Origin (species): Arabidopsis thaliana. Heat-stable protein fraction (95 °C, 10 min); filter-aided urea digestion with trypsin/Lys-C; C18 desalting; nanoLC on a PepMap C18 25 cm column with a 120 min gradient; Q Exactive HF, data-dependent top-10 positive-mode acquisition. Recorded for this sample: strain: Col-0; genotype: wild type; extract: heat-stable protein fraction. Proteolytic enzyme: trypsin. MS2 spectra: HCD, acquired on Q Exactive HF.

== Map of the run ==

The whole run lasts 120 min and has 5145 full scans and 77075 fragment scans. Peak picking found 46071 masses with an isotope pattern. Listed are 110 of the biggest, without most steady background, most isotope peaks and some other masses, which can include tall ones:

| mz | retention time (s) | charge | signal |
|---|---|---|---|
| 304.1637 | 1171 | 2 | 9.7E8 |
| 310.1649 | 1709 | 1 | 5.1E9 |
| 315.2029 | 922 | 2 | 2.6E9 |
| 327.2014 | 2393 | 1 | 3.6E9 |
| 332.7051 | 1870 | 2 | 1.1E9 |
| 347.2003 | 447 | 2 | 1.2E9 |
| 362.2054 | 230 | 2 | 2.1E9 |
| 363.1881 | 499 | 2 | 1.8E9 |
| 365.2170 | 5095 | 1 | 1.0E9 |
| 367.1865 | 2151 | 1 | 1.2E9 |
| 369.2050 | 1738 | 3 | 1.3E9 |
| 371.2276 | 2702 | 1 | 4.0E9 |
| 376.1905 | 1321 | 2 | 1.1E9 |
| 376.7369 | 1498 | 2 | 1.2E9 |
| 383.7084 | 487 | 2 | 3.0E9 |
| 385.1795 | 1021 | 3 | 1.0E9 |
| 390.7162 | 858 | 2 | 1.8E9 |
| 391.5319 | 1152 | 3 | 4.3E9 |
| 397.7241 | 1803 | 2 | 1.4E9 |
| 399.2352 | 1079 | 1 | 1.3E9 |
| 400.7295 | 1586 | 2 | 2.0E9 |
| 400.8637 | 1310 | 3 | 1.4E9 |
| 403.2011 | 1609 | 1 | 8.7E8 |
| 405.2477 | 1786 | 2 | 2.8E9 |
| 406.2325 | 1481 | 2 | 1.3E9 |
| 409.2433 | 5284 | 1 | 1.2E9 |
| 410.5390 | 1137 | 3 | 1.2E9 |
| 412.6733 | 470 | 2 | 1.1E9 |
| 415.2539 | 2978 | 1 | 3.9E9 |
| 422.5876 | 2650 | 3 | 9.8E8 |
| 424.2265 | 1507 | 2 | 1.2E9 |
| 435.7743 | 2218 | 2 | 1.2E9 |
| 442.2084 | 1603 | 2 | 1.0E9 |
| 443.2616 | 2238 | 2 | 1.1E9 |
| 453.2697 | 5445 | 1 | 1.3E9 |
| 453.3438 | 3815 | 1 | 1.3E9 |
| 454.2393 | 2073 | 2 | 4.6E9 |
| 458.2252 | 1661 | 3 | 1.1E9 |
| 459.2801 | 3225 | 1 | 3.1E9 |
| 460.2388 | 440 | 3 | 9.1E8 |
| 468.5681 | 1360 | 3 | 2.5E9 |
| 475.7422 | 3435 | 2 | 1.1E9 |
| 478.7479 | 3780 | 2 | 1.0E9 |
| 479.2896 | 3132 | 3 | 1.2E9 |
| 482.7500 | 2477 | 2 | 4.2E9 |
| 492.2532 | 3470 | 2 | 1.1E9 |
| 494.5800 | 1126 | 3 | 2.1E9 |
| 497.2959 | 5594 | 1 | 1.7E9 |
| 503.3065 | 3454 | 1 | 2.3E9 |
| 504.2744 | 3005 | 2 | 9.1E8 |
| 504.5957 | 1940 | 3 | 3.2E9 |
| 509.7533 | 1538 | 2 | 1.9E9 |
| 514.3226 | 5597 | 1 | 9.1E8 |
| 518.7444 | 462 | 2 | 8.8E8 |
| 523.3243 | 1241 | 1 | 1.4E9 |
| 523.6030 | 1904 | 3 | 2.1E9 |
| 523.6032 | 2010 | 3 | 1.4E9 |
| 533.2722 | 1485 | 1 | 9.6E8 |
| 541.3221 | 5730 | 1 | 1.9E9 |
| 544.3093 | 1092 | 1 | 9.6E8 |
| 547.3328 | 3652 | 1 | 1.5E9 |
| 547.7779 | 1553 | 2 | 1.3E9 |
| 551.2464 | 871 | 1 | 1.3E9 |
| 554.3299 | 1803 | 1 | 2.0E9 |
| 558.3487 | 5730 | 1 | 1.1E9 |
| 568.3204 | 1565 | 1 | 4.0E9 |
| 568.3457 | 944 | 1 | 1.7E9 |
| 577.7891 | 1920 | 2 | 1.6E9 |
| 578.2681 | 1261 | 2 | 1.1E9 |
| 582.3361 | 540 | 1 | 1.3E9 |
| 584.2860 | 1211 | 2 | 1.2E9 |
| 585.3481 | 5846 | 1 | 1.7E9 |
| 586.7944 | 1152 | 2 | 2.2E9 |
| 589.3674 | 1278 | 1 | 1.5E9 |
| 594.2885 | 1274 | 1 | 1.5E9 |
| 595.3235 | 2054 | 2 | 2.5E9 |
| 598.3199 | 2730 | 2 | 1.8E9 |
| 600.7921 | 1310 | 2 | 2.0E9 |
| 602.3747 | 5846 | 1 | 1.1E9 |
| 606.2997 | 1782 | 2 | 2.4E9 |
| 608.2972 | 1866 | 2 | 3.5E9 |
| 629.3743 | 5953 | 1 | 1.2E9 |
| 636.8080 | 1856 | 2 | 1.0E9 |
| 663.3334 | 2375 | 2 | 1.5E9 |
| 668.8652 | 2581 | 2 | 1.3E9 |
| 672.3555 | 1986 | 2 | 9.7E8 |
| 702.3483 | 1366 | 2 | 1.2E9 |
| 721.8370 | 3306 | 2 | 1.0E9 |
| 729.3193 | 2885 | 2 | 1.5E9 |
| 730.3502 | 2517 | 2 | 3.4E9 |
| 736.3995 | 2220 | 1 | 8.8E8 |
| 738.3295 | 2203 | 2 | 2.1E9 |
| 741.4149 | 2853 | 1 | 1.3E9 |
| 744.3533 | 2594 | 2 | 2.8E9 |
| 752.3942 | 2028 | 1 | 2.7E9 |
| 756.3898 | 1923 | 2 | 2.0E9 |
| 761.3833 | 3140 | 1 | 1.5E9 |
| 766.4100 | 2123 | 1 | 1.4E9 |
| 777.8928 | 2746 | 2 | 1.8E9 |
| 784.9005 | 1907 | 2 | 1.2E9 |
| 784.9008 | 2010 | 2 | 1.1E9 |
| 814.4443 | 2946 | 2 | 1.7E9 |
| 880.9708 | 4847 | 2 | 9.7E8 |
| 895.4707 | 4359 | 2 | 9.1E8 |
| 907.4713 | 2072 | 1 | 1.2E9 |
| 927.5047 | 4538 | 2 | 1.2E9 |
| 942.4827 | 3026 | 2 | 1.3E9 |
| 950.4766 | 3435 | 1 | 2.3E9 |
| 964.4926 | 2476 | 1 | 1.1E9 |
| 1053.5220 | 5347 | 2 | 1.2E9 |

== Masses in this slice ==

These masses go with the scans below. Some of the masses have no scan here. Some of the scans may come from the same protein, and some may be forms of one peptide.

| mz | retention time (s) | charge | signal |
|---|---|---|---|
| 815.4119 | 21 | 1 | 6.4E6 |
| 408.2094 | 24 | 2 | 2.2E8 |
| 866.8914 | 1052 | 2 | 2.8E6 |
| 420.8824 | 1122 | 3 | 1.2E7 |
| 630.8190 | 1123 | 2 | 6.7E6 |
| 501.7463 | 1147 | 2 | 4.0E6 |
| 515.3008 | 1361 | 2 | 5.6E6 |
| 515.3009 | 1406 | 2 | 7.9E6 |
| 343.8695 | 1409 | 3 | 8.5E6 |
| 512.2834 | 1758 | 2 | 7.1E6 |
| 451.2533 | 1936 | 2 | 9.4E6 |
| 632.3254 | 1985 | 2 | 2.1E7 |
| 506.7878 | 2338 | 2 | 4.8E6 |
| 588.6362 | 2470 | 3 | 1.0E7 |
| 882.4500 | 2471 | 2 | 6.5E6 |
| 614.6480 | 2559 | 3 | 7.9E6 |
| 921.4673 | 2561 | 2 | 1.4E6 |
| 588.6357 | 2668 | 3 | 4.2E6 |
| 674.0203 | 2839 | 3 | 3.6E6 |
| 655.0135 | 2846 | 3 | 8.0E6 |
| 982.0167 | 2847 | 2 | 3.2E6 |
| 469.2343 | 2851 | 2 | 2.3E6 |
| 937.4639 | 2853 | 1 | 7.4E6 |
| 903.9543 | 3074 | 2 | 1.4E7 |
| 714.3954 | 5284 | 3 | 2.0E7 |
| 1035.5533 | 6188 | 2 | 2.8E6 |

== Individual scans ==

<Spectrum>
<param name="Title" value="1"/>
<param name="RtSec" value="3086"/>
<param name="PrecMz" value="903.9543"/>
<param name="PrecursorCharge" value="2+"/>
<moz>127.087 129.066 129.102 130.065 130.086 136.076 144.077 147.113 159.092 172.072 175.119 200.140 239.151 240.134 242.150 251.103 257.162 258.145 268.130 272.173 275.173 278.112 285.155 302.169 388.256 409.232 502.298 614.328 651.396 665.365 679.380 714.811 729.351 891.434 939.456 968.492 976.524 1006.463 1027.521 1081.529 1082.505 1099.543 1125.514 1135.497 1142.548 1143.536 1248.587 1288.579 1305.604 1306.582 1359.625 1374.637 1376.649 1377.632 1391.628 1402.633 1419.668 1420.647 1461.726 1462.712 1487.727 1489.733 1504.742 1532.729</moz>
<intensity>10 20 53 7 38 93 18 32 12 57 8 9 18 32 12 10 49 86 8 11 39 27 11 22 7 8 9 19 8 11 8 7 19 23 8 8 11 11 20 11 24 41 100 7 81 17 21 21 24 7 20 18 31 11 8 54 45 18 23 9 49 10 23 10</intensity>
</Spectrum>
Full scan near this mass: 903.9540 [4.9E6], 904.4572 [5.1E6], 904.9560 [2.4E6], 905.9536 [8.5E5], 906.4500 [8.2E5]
What it could be: {"(+43.01)-QLEDGRTLADYNIQK": "fair, 80%"}
Ions assigned: 147.113 [y1], 275.173 [y2], 388.256 [y3], 502.298 [y4], 665.365 [y5], 172.072 [b1], 285.155 [b2], 1027.521 [b9], 1142.548 [b10], 1305.604 [b11], 1419.668 [b12], 1532.729 [b13], 129.102 [y1-H2O], 130.086 [y1-NH3], 258.145 [y2-NH3], 1504.742 [y13-H2O], 268.130 [b2-NH3], 939.456 [b8-NH3], 1125.514 [b10-NH3], 1288.579 [b11-NH3], 1402.633 [b12-NH3], 144.077 [a1], 257.162 [a2], 242.150 [int(IQ)], 278.112 [int(YN)], 136.076 [imm(Y)]

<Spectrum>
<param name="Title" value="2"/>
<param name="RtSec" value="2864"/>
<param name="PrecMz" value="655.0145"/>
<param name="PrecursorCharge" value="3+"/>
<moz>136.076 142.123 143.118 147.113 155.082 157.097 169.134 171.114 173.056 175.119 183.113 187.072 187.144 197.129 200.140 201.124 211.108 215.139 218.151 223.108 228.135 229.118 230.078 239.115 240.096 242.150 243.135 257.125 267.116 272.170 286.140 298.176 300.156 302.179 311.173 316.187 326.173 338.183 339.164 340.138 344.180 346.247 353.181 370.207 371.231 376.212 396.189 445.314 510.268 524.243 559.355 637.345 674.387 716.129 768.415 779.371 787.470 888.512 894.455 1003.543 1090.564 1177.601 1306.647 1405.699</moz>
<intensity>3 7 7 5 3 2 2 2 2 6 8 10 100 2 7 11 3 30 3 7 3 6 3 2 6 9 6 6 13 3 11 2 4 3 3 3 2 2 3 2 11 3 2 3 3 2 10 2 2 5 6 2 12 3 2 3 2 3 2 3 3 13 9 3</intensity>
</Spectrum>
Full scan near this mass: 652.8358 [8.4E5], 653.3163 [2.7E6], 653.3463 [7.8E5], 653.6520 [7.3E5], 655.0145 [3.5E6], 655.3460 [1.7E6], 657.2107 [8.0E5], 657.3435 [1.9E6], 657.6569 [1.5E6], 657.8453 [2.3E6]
What it could be: {"TITLEVESSDTIDNVKAK": "firm, 99%"}
Ions assigned: 147.113 [y1], 218.151 [y2], 346.247 [y3], 445.314 [y4], 559.355 [y5], 674.387 [y6], 787.470 [y7], 888.512 [y8], 1003.543 [y9], 1090.564 [y10], 1177.601 [y11], 1306.647 [y12], 1405.699 [y13], 215.139 [b2], 316.187 [b3], 200.140 [y2-H2O], 201.124 [y2-NH3], 197.129 [b2-H2O], 298.176 [b3-H2O], 768.415 [b7-H2O], 187.144 [a2], 211.108 [int(EV-H2O)], 229.118 [int(EV)], 230.078 [int(DN)], 243.135 [int(LE)], 326.173 [int(TLE-H2O)], 344.180 [int(TLE)]

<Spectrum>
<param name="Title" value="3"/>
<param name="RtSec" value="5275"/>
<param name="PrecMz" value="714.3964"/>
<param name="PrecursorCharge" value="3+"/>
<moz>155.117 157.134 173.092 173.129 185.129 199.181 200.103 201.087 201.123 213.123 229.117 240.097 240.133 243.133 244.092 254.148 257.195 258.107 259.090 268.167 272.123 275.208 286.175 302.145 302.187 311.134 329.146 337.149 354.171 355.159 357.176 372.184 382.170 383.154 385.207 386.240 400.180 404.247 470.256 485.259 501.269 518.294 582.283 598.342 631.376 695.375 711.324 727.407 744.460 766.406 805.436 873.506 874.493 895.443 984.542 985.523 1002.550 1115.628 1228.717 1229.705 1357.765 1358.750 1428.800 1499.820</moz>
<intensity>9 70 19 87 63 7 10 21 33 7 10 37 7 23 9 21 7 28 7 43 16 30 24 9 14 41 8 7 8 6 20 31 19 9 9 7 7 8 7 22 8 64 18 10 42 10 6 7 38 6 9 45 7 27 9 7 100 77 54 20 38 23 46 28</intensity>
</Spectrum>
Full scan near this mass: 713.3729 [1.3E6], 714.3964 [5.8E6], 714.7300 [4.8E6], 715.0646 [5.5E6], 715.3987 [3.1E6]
What it could be: {"IATVEQAAELIEELINEKK": "firm, 99%"}
Ions assigned: 275.208 [y2], 404.247 [y3], 518.294 [y4], 631.376 [y5], 744.460 [y6], 873.506 [y7], 1002.550 [y8], 1115.628 [y9], 1228.717 [y10], 1357.765 [y11], 1428.800 [y12], 1499.820 [y13], 185.129 [b2], 286.175 [b3], 257.195 [y2-H2O], 386.240 [y3-H2O], 501.269 [y4-NH3], 984.542 [y8-H2O], 985.523 [y8-NH3], 805.436 [y14-H2O²⁺], 268.167 [b3-H2O], 695.375 [b7-H2O], 766.406 [b8-H2O], 895.443 [b9-H2O], 157.134 [a2], 173.092 [int(AT)], 173.129 [int(TV-CO)], 200.103 [int(QA)], 201.087 [int(AE)], 201.123 [int(TV)], 229.117 [int(VE)], 240.097 [int(EQ-H2O)], 243.133 [int(EL)], 244.092 [int(NE)], 258.107 [int(EQ)], 259.090 [int(EE)], 272.123 [int(AAE)], 311.134 [int(EQA-H2O)], 329.146 [int(EQA)], 357.176 [int(VEQ)], 385.207 [int(AAEL)], 400.180 [int(EQAA)], 485.259 [int(ELIE)]

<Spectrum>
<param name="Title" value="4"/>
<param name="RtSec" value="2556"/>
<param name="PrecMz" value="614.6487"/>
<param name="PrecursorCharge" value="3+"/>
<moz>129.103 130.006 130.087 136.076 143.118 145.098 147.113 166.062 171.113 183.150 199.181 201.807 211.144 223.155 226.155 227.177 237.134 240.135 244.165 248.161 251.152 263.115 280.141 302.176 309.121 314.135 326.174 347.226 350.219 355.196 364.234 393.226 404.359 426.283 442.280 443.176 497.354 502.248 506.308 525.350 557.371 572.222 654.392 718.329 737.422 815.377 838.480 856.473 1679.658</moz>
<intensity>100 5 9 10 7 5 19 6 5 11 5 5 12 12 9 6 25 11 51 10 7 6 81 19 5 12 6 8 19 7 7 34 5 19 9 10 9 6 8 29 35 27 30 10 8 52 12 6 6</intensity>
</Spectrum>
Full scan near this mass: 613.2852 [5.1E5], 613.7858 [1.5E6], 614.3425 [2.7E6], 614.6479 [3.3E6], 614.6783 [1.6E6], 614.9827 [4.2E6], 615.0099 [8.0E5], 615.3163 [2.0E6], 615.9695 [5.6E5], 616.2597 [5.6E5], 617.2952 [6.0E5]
What it could be: {"(+43.01)-VHIIYTEKPTDEEPK": "good, 85%"}
Ions assigned: 147.113 [y1], 244.165 [y2], 502.248 [y4], 718.329 [y6], 815.377 [y7], 280.141 [b2], 393.226 [b3], 506.308 [b4], 129.103 [y1-H2O], 130.087 [y1-NH3], 226.155 [y2-H2O], 355.196 [y3-H2O], 314.135 [int(PTD)], 364.234 [int(HII)], 443.176 [int(PTDE)], 572.222 [int(PTDEE)], 136.076 [imm(Y)]

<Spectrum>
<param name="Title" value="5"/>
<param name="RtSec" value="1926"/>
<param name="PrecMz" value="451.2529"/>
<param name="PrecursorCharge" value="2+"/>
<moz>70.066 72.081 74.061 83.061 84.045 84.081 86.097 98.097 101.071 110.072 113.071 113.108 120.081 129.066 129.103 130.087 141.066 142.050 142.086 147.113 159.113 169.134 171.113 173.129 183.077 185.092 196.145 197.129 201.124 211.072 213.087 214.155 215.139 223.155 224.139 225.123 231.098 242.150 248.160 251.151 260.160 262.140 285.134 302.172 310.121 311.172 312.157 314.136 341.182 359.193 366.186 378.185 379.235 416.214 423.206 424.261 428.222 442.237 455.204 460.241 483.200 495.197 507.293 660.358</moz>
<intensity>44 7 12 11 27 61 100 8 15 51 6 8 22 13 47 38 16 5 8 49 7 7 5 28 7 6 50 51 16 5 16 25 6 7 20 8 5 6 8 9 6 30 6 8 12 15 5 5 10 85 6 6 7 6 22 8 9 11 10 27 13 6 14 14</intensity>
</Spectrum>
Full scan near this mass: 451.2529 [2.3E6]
What it could be: {"QLSLTPDK": "firm, 99%"}
Ions assigned: 147.113 [y1], 262.140 [y2], 359.193 [y3], 460.241 [y4], 660.358 [y6], 242.150 [b2], 129.103 [y1-H2O], 130.087 [y1-NH3], 341.182 [y3-H2O], 224.139 [b2-H2O], 225.123 [b2-NH3], 311.172 [b3-H2O], 312.157 [b3-NH3], 101.071 [a1], 214.155 [a2], 173.129 [int(LS-CO)], 185.092 [int(PD-CO)], 197.129 [int(LT-H2O)], 201.124 [int(LS)], 213.087 [int(PD)], 215.139 [int(LT)], 302.172 [int(SLT)], 314.136 [int(TPD)], 70.066 [imm(P)], 74.061 [imm(T)], 84.045 [imm(Q-NH3)], 84.081 [imm(K-NH3)], 86.097 [imm(L/I)]

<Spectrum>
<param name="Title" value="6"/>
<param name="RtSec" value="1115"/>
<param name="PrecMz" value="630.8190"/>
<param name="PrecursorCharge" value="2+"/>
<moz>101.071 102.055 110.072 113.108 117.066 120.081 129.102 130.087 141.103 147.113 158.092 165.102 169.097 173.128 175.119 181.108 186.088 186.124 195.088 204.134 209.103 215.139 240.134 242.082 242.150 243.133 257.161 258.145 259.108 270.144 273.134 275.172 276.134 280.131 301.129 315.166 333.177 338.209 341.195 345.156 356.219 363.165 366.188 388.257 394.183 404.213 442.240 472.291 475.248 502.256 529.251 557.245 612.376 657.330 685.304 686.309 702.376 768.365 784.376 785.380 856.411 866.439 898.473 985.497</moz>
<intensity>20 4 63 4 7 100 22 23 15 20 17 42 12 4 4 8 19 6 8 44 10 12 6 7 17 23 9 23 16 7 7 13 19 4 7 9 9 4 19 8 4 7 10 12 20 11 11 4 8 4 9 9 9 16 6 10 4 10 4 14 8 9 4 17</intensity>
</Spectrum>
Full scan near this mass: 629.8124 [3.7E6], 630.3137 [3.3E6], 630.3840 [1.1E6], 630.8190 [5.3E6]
What it could be: {"FQSLQSQTHGK": "firm, 99%"}
Ions assigned: 147.113 [y1], 204.134 [y2], 341.195 [y3], 442.240 [y4], 657.330 [y6], 785.380 [y7], 898.473 [y8], 985.497 [y9], 276.134 [b2], 363.165 [b3], 529.251 [b9²⁺], 129.102 [y1-H2O], 130.087 [y1-NH3], 186.124 [y2-H2O], 768.365 [y7-NH3], 259.108 [b2-NH3], 345.156 [b3-H2O], 195.088 [int(HG)], 242.150 [int(LQ)], 101.071 [imm(Q)], 110.072 [imm(H)], 120.081 [imm(F)]

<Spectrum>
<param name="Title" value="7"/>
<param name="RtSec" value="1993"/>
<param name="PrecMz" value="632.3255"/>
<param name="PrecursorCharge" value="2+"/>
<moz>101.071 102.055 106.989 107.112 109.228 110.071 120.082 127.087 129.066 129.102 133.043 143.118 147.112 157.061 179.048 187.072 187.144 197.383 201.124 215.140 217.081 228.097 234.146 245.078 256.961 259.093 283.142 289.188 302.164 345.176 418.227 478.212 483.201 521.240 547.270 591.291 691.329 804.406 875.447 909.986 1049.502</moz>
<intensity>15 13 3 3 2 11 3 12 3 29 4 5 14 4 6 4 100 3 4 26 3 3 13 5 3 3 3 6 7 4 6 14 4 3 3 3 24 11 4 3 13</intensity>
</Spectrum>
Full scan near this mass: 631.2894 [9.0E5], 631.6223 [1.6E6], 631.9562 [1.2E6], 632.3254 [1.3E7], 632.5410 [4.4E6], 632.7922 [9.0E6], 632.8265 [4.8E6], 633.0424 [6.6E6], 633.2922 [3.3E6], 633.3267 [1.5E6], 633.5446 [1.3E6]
What it could be: {"TLSSALGSEEAAK": "firm, 99%"}
Ions assigned: 147.112 [y1], 289.188 [y3], 418.227 [y4], 547.270 [y5], 691.329 [y7], 804.406 [y8], 875.447 [y9], 1049.502 [y11], 215.140 [b2], 129.102 [y1-H2O], 201.124 [y2-NH3], 187.144 [a2], 217.081 [int(SE)], 259.093 [int(EE)], 102.055 [imm(E)]

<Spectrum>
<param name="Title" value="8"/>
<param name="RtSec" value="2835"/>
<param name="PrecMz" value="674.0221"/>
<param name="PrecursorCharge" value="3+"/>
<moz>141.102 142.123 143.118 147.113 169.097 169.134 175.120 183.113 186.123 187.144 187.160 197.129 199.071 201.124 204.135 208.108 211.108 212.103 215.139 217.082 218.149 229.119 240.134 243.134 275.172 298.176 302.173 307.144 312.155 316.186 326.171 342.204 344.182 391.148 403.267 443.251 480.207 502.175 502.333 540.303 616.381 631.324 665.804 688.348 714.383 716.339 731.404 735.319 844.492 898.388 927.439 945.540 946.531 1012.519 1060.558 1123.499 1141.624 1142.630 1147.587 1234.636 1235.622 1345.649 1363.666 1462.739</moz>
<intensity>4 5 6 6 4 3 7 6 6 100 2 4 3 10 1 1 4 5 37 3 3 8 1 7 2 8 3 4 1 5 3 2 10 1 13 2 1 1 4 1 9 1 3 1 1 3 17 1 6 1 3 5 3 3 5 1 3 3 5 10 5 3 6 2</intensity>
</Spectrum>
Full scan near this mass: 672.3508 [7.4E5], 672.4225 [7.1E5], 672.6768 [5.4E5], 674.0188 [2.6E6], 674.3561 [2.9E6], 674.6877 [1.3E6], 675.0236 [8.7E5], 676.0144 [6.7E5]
Against scan 2, this peptide measures about 57.02 Da heavier. Shared peaks include scan 2's b2, b3, y1 and y2. Moved by the same mass: scan 2's y3 to 403.267, y4 to 502.333, y5 to 616.381, y6 to 731.404, y7 to 844.492.
What it could be: {"TITLEVESSDTIDNVK(+57.02)AK": "tentative, 55%", "TITLEVESSDTIDNVKAK(+57.02)": "speculative, 20%"}
Positional isomers that this scan does not fully resolve.
Ions assigned under the best match: 147.113 [y1], 218.149 [y2], 403.267 [y3], 502.333 [y4], 616.381 [y5], 731.404 [y6], 844.492 [y7], 945.540 [y8], 1060.558 [y9], 1147.587 [y10], 1234.636 [y11], 1363.666 [y12], 1462.739 [y13], 215.139 [b2], 316.186 [b3], 201.124 [y2-NH3], 714.383 [y6-NH3], 1345.649 [y12-H2O], 197.129 [b2-H2O], 298.176 [b3-H2O], 540.303 [b5-H2O], 187.144 [a2], 199.071 [int(ES-H2O)], 211.108 [int(EV-H2O)], 217.082 [int(ES)], 229.119 [int(EV)], 243.134 [int(LE)], 326.171 [int(TLE-H2O)], 342.204 [int(LEV)], 344.182 [int(TLE)], 391.148 [int(SSDT)], 443.251 [int(TLEV)]

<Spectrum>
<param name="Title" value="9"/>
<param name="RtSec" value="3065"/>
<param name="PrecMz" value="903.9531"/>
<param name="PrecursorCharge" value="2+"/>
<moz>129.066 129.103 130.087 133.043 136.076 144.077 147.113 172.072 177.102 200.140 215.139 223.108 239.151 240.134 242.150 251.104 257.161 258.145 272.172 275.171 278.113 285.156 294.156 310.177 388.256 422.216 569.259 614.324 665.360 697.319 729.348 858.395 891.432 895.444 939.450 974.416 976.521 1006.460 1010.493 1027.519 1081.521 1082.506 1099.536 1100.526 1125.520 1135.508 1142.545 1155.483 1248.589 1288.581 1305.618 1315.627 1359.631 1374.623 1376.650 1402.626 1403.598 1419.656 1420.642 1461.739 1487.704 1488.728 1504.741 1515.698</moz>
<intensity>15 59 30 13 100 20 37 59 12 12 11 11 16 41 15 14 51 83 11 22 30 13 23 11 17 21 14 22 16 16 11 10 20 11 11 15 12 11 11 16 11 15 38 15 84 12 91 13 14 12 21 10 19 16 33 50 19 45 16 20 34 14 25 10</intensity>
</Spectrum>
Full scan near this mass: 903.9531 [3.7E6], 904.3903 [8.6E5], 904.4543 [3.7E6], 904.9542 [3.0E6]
What it could be: {"(+43.01)-QLEDGRTLADYNIQK": "fair, 80%"}
Ions assigned: 147.113 [y1], 275.171 [y2], 388.256 [y3], 665.360 [y5], 172.072 [b1], 285.156 [b2], 1027.519 [b9], 1142.545 [b10], 1305.618 [b11], 1419.656 [b12], 129.103 [y1-H2O], 130.087 [y1-NH3], 258.145 [y2-NH3], 1504.741 [y13-H2O], 939.450 [b8-NH3], 1010.493 [b9-NH3], 1125.520 [b10-NH3], 1288.581 [b11-NH3], 1402.626 [b12-NH3], 1515.698 [b13-NH3], 144.077 [a1], 257.161 [a2], 895.444 [precursor-NH3²⁺], 215.139 [int(TL)], 242.150 [int(IQ)], 278.113 [int(YN)], 136.076 [imm(Y)]

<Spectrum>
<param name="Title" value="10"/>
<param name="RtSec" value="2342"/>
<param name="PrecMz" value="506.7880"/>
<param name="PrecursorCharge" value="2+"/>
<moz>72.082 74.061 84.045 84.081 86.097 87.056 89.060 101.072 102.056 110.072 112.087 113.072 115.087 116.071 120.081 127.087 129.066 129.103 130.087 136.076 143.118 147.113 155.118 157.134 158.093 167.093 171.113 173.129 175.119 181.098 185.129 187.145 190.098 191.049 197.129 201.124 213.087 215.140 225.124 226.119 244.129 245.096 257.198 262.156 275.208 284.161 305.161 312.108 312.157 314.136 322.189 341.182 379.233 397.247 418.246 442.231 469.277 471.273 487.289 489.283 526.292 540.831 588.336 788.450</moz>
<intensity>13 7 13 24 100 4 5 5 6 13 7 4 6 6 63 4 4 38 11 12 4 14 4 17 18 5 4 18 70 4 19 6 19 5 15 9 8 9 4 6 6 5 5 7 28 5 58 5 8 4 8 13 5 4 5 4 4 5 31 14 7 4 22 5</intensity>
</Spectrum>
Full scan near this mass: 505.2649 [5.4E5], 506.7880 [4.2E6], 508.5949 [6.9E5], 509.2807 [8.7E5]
What it could be: {"(-17.03)-QLSLTPDKK": "firm, 99%"}
Ions assigned: 147.113 [y1], 275.208 [y2], 487.289 [y4], 588.336 [y5], 788.450 [y7], 225.124 [b2], 312.157 [b3], 526.292 [b5], 129.103 [y1-H2O], 130.087 [y1-NH3], 257.198 [y2-H2O], 469.277 [y4-H2O], 84.045 [a1], 197.129 [a2], 284.161 [a3], 314.136 [int(TPD)], 341.182 [int(PDK)], 442.231 [int(TPDK)], 74.061 [imm(T)], 84.081 [imm(K-NH3)], 86.097 [imm(L/I)], 101.072 [imm(Q)]

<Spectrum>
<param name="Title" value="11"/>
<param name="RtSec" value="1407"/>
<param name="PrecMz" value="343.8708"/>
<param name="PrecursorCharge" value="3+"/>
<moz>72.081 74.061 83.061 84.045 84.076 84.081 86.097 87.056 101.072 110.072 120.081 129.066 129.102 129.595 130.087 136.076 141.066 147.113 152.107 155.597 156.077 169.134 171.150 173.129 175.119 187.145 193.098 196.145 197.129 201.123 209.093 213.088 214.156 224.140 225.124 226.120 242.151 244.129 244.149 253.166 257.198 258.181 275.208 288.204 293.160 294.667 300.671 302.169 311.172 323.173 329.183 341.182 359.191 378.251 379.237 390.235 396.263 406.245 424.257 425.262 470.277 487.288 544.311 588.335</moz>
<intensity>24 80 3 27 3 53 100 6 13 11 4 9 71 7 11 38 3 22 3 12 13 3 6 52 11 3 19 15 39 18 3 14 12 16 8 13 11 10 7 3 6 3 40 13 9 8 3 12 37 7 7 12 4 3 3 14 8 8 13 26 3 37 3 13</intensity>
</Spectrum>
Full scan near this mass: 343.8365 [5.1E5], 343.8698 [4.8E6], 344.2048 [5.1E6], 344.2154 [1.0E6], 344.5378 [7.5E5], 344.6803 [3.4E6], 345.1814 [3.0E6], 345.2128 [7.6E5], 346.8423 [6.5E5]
Against scan 10, this peptide measures about 17.03 Da heavier. Shared peaks include that scan's y1, y2, y4 and y5. Shifted by that mass: scan 10's b2 to 242.151, b3 to 329.183.
What it could be: {"QLSLTPDKK": "firm, 99%"}
Ions assigned: 147.113 [y1], 74.061 [y1²⁺], 275.208 [y2], 390.235 [y3], 487.288 [y4], 244.149 [y4²⁺], 588.335 [y5], 242.151 [b2], 329.183 [b3], 129.102 [y1-H2O], 130.087 [y1-NH3], 257.198 [y2-H2O], 258.181 [y2-NH3], 129.595 [y2-NH3²⁺], 224.140 [b2-H2O], 225.124 [b2-NH3], 311.172 [b3-H2O], 424.257 [b4-H2O], 101.072 [a1], 214.156 [a2], 173.129 [int(LS-CO)], 201.123 [int(LS)], 213.088 [int(PD)], 244.129 [int(DK)], 302.169 [int(SLT)], 341.182 [int(PDK)], 84.045 [imm(Q-NH3)], 84.081 [imm(K-NH3)], 86.097 [imm(L/I)]

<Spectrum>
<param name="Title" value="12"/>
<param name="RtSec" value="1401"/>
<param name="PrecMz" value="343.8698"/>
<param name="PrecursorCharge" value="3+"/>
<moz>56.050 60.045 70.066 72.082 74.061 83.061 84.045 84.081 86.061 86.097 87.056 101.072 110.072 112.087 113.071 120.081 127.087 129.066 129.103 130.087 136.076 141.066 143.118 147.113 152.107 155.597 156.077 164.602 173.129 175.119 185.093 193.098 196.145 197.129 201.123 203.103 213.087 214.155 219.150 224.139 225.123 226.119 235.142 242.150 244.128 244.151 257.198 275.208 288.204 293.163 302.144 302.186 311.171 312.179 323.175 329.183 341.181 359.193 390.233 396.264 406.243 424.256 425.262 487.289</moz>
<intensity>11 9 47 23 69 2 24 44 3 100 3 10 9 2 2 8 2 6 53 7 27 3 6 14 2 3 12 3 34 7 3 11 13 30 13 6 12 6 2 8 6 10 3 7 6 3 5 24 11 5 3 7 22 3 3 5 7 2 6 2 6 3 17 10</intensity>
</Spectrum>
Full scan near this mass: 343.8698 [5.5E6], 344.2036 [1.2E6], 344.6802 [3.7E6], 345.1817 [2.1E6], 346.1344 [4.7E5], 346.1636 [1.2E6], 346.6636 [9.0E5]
The same precursor as scan 11 and at about the same time. The peaks in common include scan 11's b2, b3, y1, y1²⁺, y2, y3, y4 and y4²⁺.
What it could be: {"QLSLTPDKK": "firm, 99%"}
Ions assigned: 147.113 [y1], 74.061 [y1²⁺], 275.208 [y2], 390.233 [y3], 487.289 [y4], 244.151 [y4²⁺], 242.150 [b2], 329.183 [b3], 129.103 [y1-H2O], 130.087 [y1-NH3], 257.198 [y2-H2O], 235.142 [y4-H2O²⁺], 224.139 [b2-H2O], 225.123 [b2-NH3], 311.171 [b3-H2O], 424.256 [b4-H2O], 101.072 [a1], 214.155 [a2], 173.129 [int(LS-CO)], 185.093 [int(PD-CO)], 201.123 [int(LS)], 213.087 [int(PD)], 244.128 [int(DK)], 341.181 [int(PDK)], 60.045 [imm(S)], 70.066 [imm(P)], 84.045 [imm(Q-NH3)], 84.081 [imm(K-NH3)], 86.097 [imm(L/I)]

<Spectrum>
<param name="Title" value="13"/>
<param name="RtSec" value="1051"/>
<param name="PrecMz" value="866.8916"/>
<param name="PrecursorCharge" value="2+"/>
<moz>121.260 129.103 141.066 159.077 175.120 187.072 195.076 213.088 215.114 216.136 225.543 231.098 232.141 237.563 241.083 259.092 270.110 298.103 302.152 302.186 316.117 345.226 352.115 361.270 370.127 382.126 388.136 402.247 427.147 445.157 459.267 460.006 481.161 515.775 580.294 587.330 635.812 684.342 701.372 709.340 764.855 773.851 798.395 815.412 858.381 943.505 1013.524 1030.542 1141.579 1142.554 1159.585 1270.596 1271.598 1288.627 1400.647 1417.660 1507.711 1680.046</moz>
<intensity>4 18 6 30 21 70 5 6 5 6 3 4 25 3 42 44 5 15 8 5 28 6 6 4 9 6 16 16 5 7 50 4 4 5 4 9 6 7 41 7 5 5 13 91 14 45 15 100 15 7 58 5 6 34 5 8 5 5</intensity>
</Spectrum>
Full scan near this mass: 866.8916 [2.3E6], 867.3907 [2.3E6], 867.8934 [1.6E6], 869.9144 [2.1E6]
What it could be: {"GEEEEESKNNQGGIGR": "firm, 99%"}
Ions assigned: 175.120 [y1], 232.141 [y2], 345.226 [y3], 402.247 [y4], 459.267 [y5], 587.330 [y6], 701.372 [y7], 815.412 [y8], 943.505 [y9], 1030.542 [y10], 515.775 [y10²⁺], 1159.585 [y11], 580.294 [y11²⁺], 1288.627 [y12], 1417.660 [y13], 709.340 [y13²⁺], 187.072 [b2], 316.117 [b3], 445.157 [b4], 215.114 [y2-NH3], 684.342 [y7-NH3], 798.395 [y8-NH3], 1013.524 [y10-NH3], 1141.579 [y11-H2O], 1142.554 [y11-NH3], 1271.598 [y12-NH3], 635.812 [y12-H2O²⁺], 1400.647 [y13-NH3], 764.855 [y14-H2O²⁺], 298.103 [b3-H2O], 427.147 [b4-H2O], 159.077 [a2], 858.381 [precursor-NH3²⁺], 216.136 [int(SK)], 231.098 [int(EE-CO)], 241.083 [int(EE-H2O)], 259.092 [int(EE)], 370.127 [int(EEE-H2O)], 388.136 [int(EEE)]

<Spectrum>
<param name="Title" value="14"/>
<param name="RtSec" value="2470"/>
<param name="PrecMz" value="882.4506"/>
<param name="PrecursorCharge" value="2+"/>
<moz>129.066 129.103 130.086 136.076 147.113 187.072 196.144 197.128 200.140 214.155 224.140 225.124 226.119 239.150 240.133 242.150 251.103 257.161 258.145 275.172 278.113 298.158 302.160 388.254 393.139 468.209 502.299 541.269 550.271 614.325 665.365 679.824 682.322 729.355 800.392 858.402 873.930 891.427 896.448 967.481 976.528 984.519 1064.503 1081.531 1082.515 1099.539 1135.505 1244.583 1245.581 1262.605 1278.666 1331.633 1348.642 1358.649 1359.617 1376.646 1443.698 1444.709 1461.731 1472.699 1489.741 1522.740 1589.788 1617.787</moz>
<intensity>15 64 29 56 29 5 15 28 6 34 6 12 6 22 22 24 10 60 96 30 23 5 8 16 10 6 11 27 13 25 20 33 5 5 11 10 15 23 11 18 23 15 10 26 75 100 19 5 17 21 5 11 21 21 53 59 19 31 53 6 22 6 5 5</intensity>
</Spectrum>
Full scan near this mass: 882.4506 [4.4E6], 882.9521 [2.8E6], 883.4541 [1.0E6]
What it could be: {"QLEDGRTLADYNIQK": "firm, 99%"}
Ions assigned: 147.113 [y1], 275.172 [y2], 388.254 [y3], 502.299 [y4], 665.365 [y5], 1522.740 [y13], 242.150 [b2], 800.392 [b7], 984.519 [b9], 1099.539 [b10], 550.271 [b10²⁺], 1262.605 [b11], 1376.646 [b12], 1489.741 [b13], 1617.787 [b14], 129.103 [y1-H2O], 130.086 [y1-NH3], 257.161 [y2-H2O], 258.145 [y2-NH3], 224.140 [b2-H2O], 225.124 [b2-NH3], 468.209 [b4-H2O], 682.322 [b6-NH3], 896.448 [b8-NH3], 967.481 [b9-NH3], 1081.531 [b10-H2O], 1082.515 [b10-NH3], 541.269 [b10-H2O²⁺], 1244.583 [b11-H2O], 1245.581 [b11-NH3], 1358.649 [b12-H2O], 1359.617 [b12-NH3], 679.824 [b12-H2O²⁺], 1472.699 [b13-NH3], 214.155 [a2], 1348.642 [a12], 1461.731 [a13], 1589.788 [a14], 873.930 [precursor-NH3²⁺], 187.072 [int(AD)], 278.113 [int(YN)], 393.139 [int(DYN)], 136.076 [imm(Y)]

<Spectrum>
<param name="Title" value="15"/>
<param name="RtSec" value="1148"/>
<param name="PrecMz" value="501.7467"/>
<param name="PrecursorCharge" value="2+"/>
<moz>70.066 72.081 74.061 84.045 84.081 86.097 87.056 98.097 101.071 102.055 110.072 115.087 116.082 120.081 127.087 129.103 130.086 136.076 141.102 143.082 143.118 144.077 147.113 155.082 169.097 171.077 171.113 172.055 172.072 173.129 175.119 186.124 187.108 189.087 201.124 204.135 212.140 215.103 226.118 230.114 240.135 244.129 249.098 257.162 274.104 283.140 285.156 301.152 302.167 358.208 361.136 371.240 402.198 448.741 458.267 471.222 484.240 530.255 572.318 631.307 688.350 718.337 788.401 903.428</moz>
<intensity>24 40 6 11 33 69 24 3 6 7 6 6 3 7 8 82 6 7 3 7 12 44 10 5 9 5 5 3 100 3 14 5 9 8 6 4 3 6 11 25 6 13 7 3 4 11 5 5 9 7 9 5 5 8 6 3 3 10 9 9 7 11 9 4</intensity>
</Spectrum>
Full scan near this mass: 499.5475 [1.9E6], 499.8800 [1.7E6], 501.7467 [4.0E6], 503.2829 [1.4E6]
What it could be: {"VDSENSPVR": "firm, 99%"}
Ions assigned: 175.119 [y1], 371.240 [y3], 458.267 [y4], 572.318 [y5], 788.401 [y7], 903.428 [y8], 215.103 [b2], 257.162 [y2-NH3], 187.108 [a2], 70.066 [imm(P)], 72.081 [imm(V)], 84.045 [imm(E-H2O)], 87.056 [imm(N)], 102.055 [imm(E)]

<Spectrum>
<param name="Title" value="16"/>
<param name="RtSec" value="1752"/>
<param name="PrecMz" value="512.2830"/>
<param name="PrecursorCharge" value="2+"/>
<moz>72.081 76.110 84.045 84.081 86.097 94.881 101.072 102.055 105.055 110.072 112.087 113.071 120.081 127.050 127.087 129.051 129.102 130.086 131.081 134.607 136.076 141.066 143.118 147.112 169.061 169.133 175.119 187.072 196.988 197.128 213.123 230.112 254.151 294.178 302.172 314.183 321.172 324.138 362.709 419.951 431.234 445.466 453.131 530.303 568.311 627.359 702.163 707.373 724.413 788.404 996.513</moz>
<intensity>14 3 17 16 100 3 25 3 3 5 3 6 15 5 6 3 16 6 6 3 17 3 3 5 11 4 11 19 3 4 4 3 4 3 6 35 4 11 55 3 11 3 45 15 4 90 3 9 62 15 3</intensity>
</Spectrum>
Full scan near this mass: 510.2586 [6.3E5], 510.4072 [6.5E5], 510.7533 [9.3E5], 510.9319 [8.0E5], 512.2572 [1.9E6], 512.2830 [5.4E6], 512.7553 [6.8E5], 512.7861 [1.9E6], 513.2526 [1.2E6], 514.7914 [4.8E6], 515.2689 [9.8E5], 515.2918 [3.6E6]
What it could be: {"EGIPPVQQR": "good, 95%"}
Ions assigned: 175.119 [y1], 431.234 [y3], 530.303 [y4], 627.359 [y5], 314.183 [y5²⁺], 724.413 [y6], 362.709 [y6²⁺], 187.072 [b2], 169.061 [b2-H2O], 102.055 [a1], 169.133 [int(PV-CO)], 197.128 [int(PV)], 72.081 [imm(V)], 84.045 [imm(E-H2O)], 86.097 [imm(L/I)], 101.072 [imm(Q)], 112.087 [imm(R-NH3)]

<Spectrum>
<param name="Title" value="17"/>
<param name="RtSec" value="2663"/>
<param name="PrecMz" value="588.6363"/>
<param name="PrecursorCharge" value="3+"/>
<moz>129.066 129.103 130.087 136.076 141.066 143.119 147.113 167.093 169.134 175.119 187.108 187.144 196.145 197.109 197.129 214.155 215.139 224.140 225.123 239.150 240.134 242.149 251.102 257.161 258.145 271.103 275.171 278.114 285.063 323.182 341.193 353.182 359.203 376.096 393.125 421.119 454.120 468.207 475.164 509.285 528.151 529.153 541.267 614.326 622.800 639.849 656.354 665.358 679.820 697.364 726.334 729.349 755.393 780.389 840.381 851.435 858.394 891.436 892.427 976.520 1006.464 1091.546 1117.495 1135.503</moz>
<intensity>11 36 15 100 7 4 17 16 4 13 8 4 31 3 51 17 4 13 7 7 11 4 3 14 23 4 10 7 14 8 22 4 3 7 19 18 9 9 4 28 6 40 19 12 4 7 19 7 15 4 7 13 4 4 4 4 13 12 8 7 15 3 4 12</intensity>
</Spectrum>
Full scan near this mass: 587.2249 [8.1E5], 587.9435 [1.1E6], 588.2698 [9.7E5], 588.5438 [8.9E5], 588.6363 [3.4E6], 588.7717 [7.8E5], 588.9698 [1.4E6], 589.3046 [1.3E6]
The same neutral mass as scan 14, at another charge, but 3 min later. The peaks in common include that scan's b2, y1, y2 and y5.
What it could be: {"QLEDGRTLADYNIQK": "firm, 99%"}
Ions assigned: 147.113 [y1], 275.171 [y2], 665.358 [y5], 780.389 [y6], 851.435 [y7], 639.849 [y11²⁺], 697.364 [y12²⁺], 242.149 [b2], 129.103 [y1-H2O], 130.087 [y1-NH3], 257.161 [y2-H2O], 258.145 [y2-NH3], 224.140 [b2-H2O], 225.123 [b2-NH3], 353.182 [b3-H2O], 468.207 [b4-H2O], 541.267 [b10-H2O²⁺], 622.800 [b11-H2O²⁺], 679.820 [b12-H2O²⁺], 214.155 [a2], 136.076 [imm(Y)]

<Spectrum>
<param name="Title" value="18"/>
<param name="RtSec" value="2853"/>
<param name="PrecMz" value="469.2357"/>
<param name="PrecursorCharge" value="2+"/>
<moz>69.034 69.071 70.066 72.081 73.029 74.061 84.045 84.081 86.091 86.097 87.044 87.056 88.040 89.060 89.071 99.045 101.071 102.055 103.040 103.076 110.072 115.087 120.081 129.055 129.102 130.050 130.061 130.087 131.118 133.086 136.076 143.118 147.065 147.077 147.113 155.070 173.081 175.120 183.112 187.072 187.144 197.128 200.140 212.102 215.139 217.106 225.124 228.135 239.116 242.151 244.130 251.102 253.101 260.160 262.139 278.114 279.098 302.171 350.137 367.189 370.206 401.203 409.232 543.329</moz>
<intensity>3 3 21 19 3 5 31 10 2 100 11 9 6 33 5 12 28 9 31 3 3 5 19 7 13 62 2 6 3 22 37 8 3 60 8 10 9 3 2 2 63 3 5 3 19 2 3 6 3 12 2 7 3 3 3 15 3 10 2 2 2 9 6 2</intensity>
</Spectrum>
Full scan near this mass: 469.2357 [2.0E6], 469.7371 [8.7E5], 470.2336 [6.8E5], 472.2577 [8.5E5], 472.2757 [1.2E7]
What it could be: {"TLADYNIQ": "good, 95%"}
Ions assigned: 147.077 [y1], 260.160 [y2], 215.139 [b2], 401.203 [b4], 130.050 [y1-NH3], 242.151 [y2-H2O], 197.128 [b2-H2O], 74.061 [a1], 187.144 [a2], 187.072 [int(AD)], 200.140 [int(NI-CO)], 228.135 [int(NI)], 251.102 [int(DY-CO)], 278.114 [int(YN)], 279.098 [int(DY)], 350.137 [int(ADY)], 84.045 [imm(Q-NH3)], 86.097 [imm(L/I)], 87.056 [imm(N)], 88.040 [imm(D)], 101.071 [imm(Q)], 136.076 [imm(Y)]

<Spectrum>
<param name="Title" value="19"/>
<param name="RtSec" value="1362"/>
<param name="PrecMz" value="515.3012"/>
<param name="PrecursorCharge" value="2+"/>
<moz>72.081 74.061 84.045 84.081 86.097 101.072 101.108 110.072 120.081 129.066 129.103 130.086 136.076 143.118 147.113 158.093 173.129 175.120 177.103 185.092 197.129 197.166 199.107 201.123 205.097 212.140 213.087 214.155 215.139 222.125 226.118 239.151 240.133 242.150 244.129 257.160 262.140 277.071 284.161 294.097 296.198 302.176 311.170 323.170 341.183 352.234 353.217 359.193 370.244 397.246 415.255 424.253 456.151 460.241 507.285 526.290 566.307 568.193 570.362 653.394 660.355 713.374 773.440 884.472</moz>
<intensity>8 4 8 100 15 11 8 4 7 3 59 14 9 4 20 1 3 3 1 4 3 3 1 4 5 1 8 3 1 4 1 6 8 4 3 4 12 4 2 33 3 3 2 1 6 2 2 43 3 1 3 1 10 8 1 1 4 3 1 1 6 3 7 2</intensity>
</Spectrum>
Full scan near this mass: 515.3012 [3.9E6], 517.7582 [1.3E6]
Against scan 5, the neutral mass is about 128.10 Da heavier. Recurring here: that scan's y1, y2, y3, y4 and y6. Moved by the same mass: that scan's b2 to 370.244 (b3 here).
What it could be: {"KQLSLTPDK": "firm, 99%"}
Ions assigned: 147.113 [y1], 262.140 [y2], 359.193 [y3], 460.241 [y4], 660.355 [y6], 773.440 [y7], 257.160 [b2], 370.244 [b3], 570.362 [b5], 129.103 [y1-H2O], 130.086 [y1-NH3], 244.129 [y2-H2O], 341.183 [y3-H2O], 884.472 [y8-NH3], 239.151 [b2-H2O], 240.133 [b2-NH3], 352.234 [b3-H2O], 353.217 [b3-NH3], 653.394 [b6-H2O], 101.108 [a1], 415.255 [int(LSLT)], 74.061 [imm(T)], 84.045 [imm(Q-NH3)], 84.081 [imm(K-NH3)], 86.097 [imm(L/I)], 101.072 [imm(Q)]

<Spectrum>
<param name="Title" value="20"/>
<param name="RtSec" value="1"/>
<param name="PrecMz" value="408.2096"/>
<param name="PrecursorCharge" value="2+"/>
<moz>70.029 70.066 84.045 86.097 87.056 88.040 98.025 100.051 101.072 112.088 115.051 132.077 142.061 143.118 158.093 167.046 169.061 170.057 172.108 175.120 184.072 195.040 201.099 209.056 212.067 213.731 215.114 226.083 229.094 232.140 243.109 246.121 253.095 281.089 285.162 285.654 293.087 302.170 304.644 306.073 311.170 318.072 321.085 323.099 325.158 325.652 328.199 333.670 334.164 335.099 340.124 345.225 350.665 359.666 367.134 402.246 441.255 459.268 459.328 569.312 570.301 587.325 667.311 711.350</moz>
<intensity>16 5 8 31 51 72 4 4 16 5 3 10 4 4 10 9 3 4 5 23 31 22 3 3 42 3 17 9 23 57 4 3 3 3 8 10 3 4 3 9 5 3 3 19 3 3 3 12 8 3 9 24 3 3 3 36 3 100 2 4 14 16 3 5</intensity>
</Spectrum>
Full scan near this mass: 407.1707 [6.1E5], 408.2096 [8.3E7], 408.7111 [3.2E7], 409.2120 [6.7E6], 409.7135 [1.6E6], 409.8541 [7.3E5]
Against scan 13, the neutral mass is about 917.36 Da lighter. Recurring here: that scan's y1, y2, y3, y4, y5 and y6.
What it could be: {"NNQGGIGR": "firm, 99%"}
Ions assigned: 175.120 [y1], 232.140 [y2], 345.225 [y3], 402.246 [y4], 459.268 [y5], 587.325 [y6], 229.094 [b2], 158.093 [y1-NH3], 215.114 [y2-NH3], 328.199 [y3-NH3], 570.301 [y6-NH3], 285.654 [y6-NH3²⁺], 212.067 [b2-NH3], 340.124 [b3-NH3], 87.056 [a1], 201.099 [a2], 115.051 [int(GG)], 243.109 [int(NQ)], 84.045 [imm(Q-NH3)], 86.097 [imm(L/I)], 101.072 [imm(Q)], 112.088 [imm(R-NH3)]

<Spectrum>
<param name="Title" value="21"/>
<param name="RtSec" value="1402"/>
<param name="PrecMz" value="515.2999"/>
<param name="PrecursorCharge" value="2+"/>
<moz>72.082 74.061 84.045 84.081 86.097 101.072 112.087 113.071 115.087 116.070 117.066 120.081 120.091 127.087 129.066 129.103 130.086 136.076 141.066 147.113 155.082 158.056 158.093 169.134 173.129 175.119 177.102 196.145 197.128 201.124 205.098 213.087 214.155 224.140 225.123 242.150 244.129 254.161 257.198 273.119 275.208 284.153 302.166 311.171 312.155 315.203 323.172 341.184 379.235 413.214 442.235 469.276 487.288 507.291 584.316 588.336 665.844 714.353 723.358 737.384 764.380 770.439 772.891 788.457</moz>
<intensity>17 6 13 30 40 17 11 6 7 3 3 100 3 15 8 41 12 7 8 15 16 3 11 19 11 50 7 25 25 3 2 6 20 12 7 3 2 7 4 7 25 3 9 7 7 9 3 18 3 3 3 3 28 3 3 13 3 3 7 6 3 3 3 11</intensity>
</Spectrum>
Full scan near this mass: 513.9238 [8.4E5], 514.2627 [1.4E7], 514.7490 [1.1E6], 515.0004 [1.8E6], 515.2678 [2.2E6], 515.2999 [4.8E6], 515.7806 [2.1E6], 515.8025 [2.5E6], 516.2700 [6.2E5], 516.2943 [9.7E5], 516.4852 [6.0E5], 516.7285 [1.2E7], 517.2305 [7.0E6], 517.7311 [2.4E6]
Same neutral mass as scan 12, at another charge and at about the same time. Recurring here: scan 12's b2, y1, y2 and y4.
What it could be: {"QLSLTPDKK": "firm, 99%"}
Ions assigned: 147.113 [y1], 275.208 [y2], 487.288 [y4], 588.336 [y5], 788.457 [y7], 242.150 [b2], 129.103 [y1-H2O], 130.086 [y1-NH3], 257.198 [y2-H2O], 469.276 [y4-H2O], 770.439 [y7-H2O], 224.140 [b2-H2O], 225.123 [b2-NH3], 311.171 [b3-H2O], 312.155 [b3-NH3], 737.384 [b7-H2O], 101.072 [a1], 214.155 [a2], 341.184 [int(PDK)], 74.061 [imm(T)], 84.045 [imm(Q-NH3)], 84.081 [imm(K-NH3)], 86.097 [imm(L/I)]

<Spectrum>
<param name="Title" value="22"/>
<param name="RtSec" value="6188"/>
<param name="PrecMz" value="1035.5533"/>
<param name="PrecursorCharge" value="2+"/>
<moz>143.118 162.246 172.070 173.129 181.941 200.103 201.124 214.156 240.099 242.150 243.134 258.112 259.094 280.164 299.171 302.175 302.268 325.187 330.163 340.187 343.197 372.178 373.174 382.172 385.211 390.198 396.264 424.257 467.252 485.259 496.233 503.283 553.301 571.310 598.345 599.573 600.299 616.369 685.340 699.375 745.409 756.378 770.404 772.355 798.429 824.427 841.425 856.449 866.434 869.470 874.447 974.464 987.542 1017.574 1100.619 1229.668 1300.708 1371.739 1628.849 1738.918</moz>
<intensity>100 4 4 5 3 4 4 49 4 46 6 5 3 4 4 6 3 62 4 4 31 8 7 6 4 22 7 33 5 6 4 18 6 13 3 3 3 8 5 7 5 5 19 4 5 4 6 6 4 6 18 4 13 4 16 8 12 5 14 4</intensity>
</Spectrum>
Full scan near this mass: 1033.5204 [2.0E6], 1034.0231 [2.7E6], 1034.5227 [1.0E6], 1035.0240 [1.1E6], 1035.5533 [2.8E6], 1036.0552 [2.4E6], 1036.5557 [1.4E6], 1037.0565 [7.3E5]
What it could be: {"(+57.02)-IATVEQAAELIEELINEK": "fair, 70%"}
Ions assigned: 390.198 [y3], 503.283 [y4], 616.369 [y5], 745.409 [y6], 874.447 [y7], 987.542 [y8], 1100.619 [y9], 1229.668 [y10], 1300.708 [y11], 1371.739 [y12], 1628.849 [y14], 242.150 [b2], 343.197 [b3], 571.310 [b5], 699.375 [b6], 770.404 [b7], 373.174 [y3-NH3], 856.449 [y7-H2O], 325.187 [b3-H2O], 424.257 [b4-H2O], 553.301 [b5-H2O], 824.427 [b8-NH3], 143.118 [a1], 214.156 [a2], 173.129 [int(TV-CO)], 200.103 [int(QA)], 201.124 [int(TV)], 243.134 [int(EL)], 259.094 [int(EE)], 372.178 [int(IEE)], 385.211 [int(AAEL)], 485.259 [int(ELIE)]

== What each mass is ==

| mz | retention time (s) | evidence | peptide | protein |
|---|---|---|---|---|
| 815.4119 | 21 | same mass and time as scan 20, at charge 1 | NNQGGIGR | Uncharacterized protein (A0A5S9WXD5) |
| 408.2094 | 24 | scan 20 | NNQGGIGR | Uncharacterized protein (A0A5S9WXD5) |
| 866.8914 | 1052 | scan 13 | GEEEEESKNNQGGIGR | Uncharacterized protein (A0A5S9WXD5) |
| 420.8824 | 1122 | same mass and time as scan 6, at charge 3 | FQSLQSQTHGK | hypothetical protein (A0A7G2F438) |
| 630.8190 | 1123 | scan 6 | FQSLQSQTHGK | hypothetical protein (A0A7G2F438) |
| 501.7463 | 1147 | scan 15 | VDSENSPVR | T4C9.130 |
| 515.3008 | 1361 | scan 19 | KQLSLTPDK | ACP1 |
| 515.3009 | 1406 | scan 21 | QLSLTPDKK | ACP1 |
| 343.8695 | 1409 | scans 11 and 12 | QLSLTPDKK | ACP1 |
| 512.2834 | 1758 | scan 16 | EGIPPVQQR | RUB2 (or a close relative) |
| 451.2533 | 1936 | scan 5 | QLSLTPDK | ACP1 |
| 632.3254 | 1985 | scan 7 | TLSSALGSEEAAK | Inhibitor I9 domain-containing protein (Q8LAP0) |
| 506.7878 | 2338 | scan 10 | (-17.03)-QLSLTPDKK | ACP1 |
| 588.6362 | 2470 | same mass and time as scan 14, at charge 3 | QLEDGRTLADYNIQK | RUB2 (or a close relative) |
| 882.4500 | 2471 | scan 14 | QLEDGRTLADYNIQK | RUB2 (or a close relative) |
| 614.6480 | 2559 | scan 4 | (+43.01)-VHIIYTEKPTDEEPK | Inhibitor I9 domain-containing protein (Q8LAP0) |
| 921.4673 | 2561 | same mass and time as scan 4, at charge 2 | (+43.01)-VHIIYTEKPTDEEPK | Inhibitor I9 domain-containing protein (Q8LAP0) |
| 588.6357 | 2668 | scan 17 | QLEDGRTLADYNIQK | RUB2 (or a close relative) |
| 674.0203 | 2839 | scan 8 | TITLEVESSDTIDNVK(+57.02)AK (uncertain) | RUB2 (or a close relative), if the peptide is right |
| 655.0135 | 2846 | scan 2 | TITLEVESSDTIDNVKAK | RUB2 (or a close relative) |
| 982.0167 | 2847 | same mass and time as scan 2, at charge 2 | TITLEVESSDTIDNVKAK | RUB2 (or a close relative) |
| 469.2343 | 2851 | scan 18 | TLADYNIQ | RUB2 (or a close relative) |
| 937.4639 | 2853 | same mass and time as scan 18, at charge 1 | TLADYNIQ | RUB2 (or a close relative) |
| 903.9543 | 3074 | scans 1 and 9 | (+43.01)-QLEDGRTLADYNIQK (uncertain) | RUB2 (or a close relative), if the peptide is right |
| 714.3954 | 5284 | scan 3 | IATVEQAAELIEELINEKK | ACP1 |
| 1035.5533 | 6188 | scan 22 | (+57.02)-IATVEQAAELIEELINEK (uncertain) | ACP1, if the peptide is right |

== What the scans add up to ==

- Scans 2, 14, 16, 17 and 18: 4 peptides of Ubiquitin-NEDD8-like protein RUB2 (RUB2, Q8RUC6). These scans cover residues 12-29, 49-63 and 110-118 of its 154 residues. Each could also come from a close relative. Scans 1, 8 and 9 may belong here too.
- Scans 3, 5, 10, 11, 12, 19 and 21: 4 peptides of Acyl carrier protein 1, chloroplastic (ACP1, P11829). These scans cover residues 70-79 and 119-137 of its 137 residues. Scan 22 may belong here too.
- Scans 4 and 7: 2 peptides of Inhibitor I9 domain-containing protein (Q8LAP0). These scans cover residues 51-65 and 71-83 of its 138 residues.
- Scans 13 and 20: 2 peptides of Uncharacterized protein (C24_LOCUS7448, A0A5S9WXD5). These scans cover residues 67-82 of its 309 residues.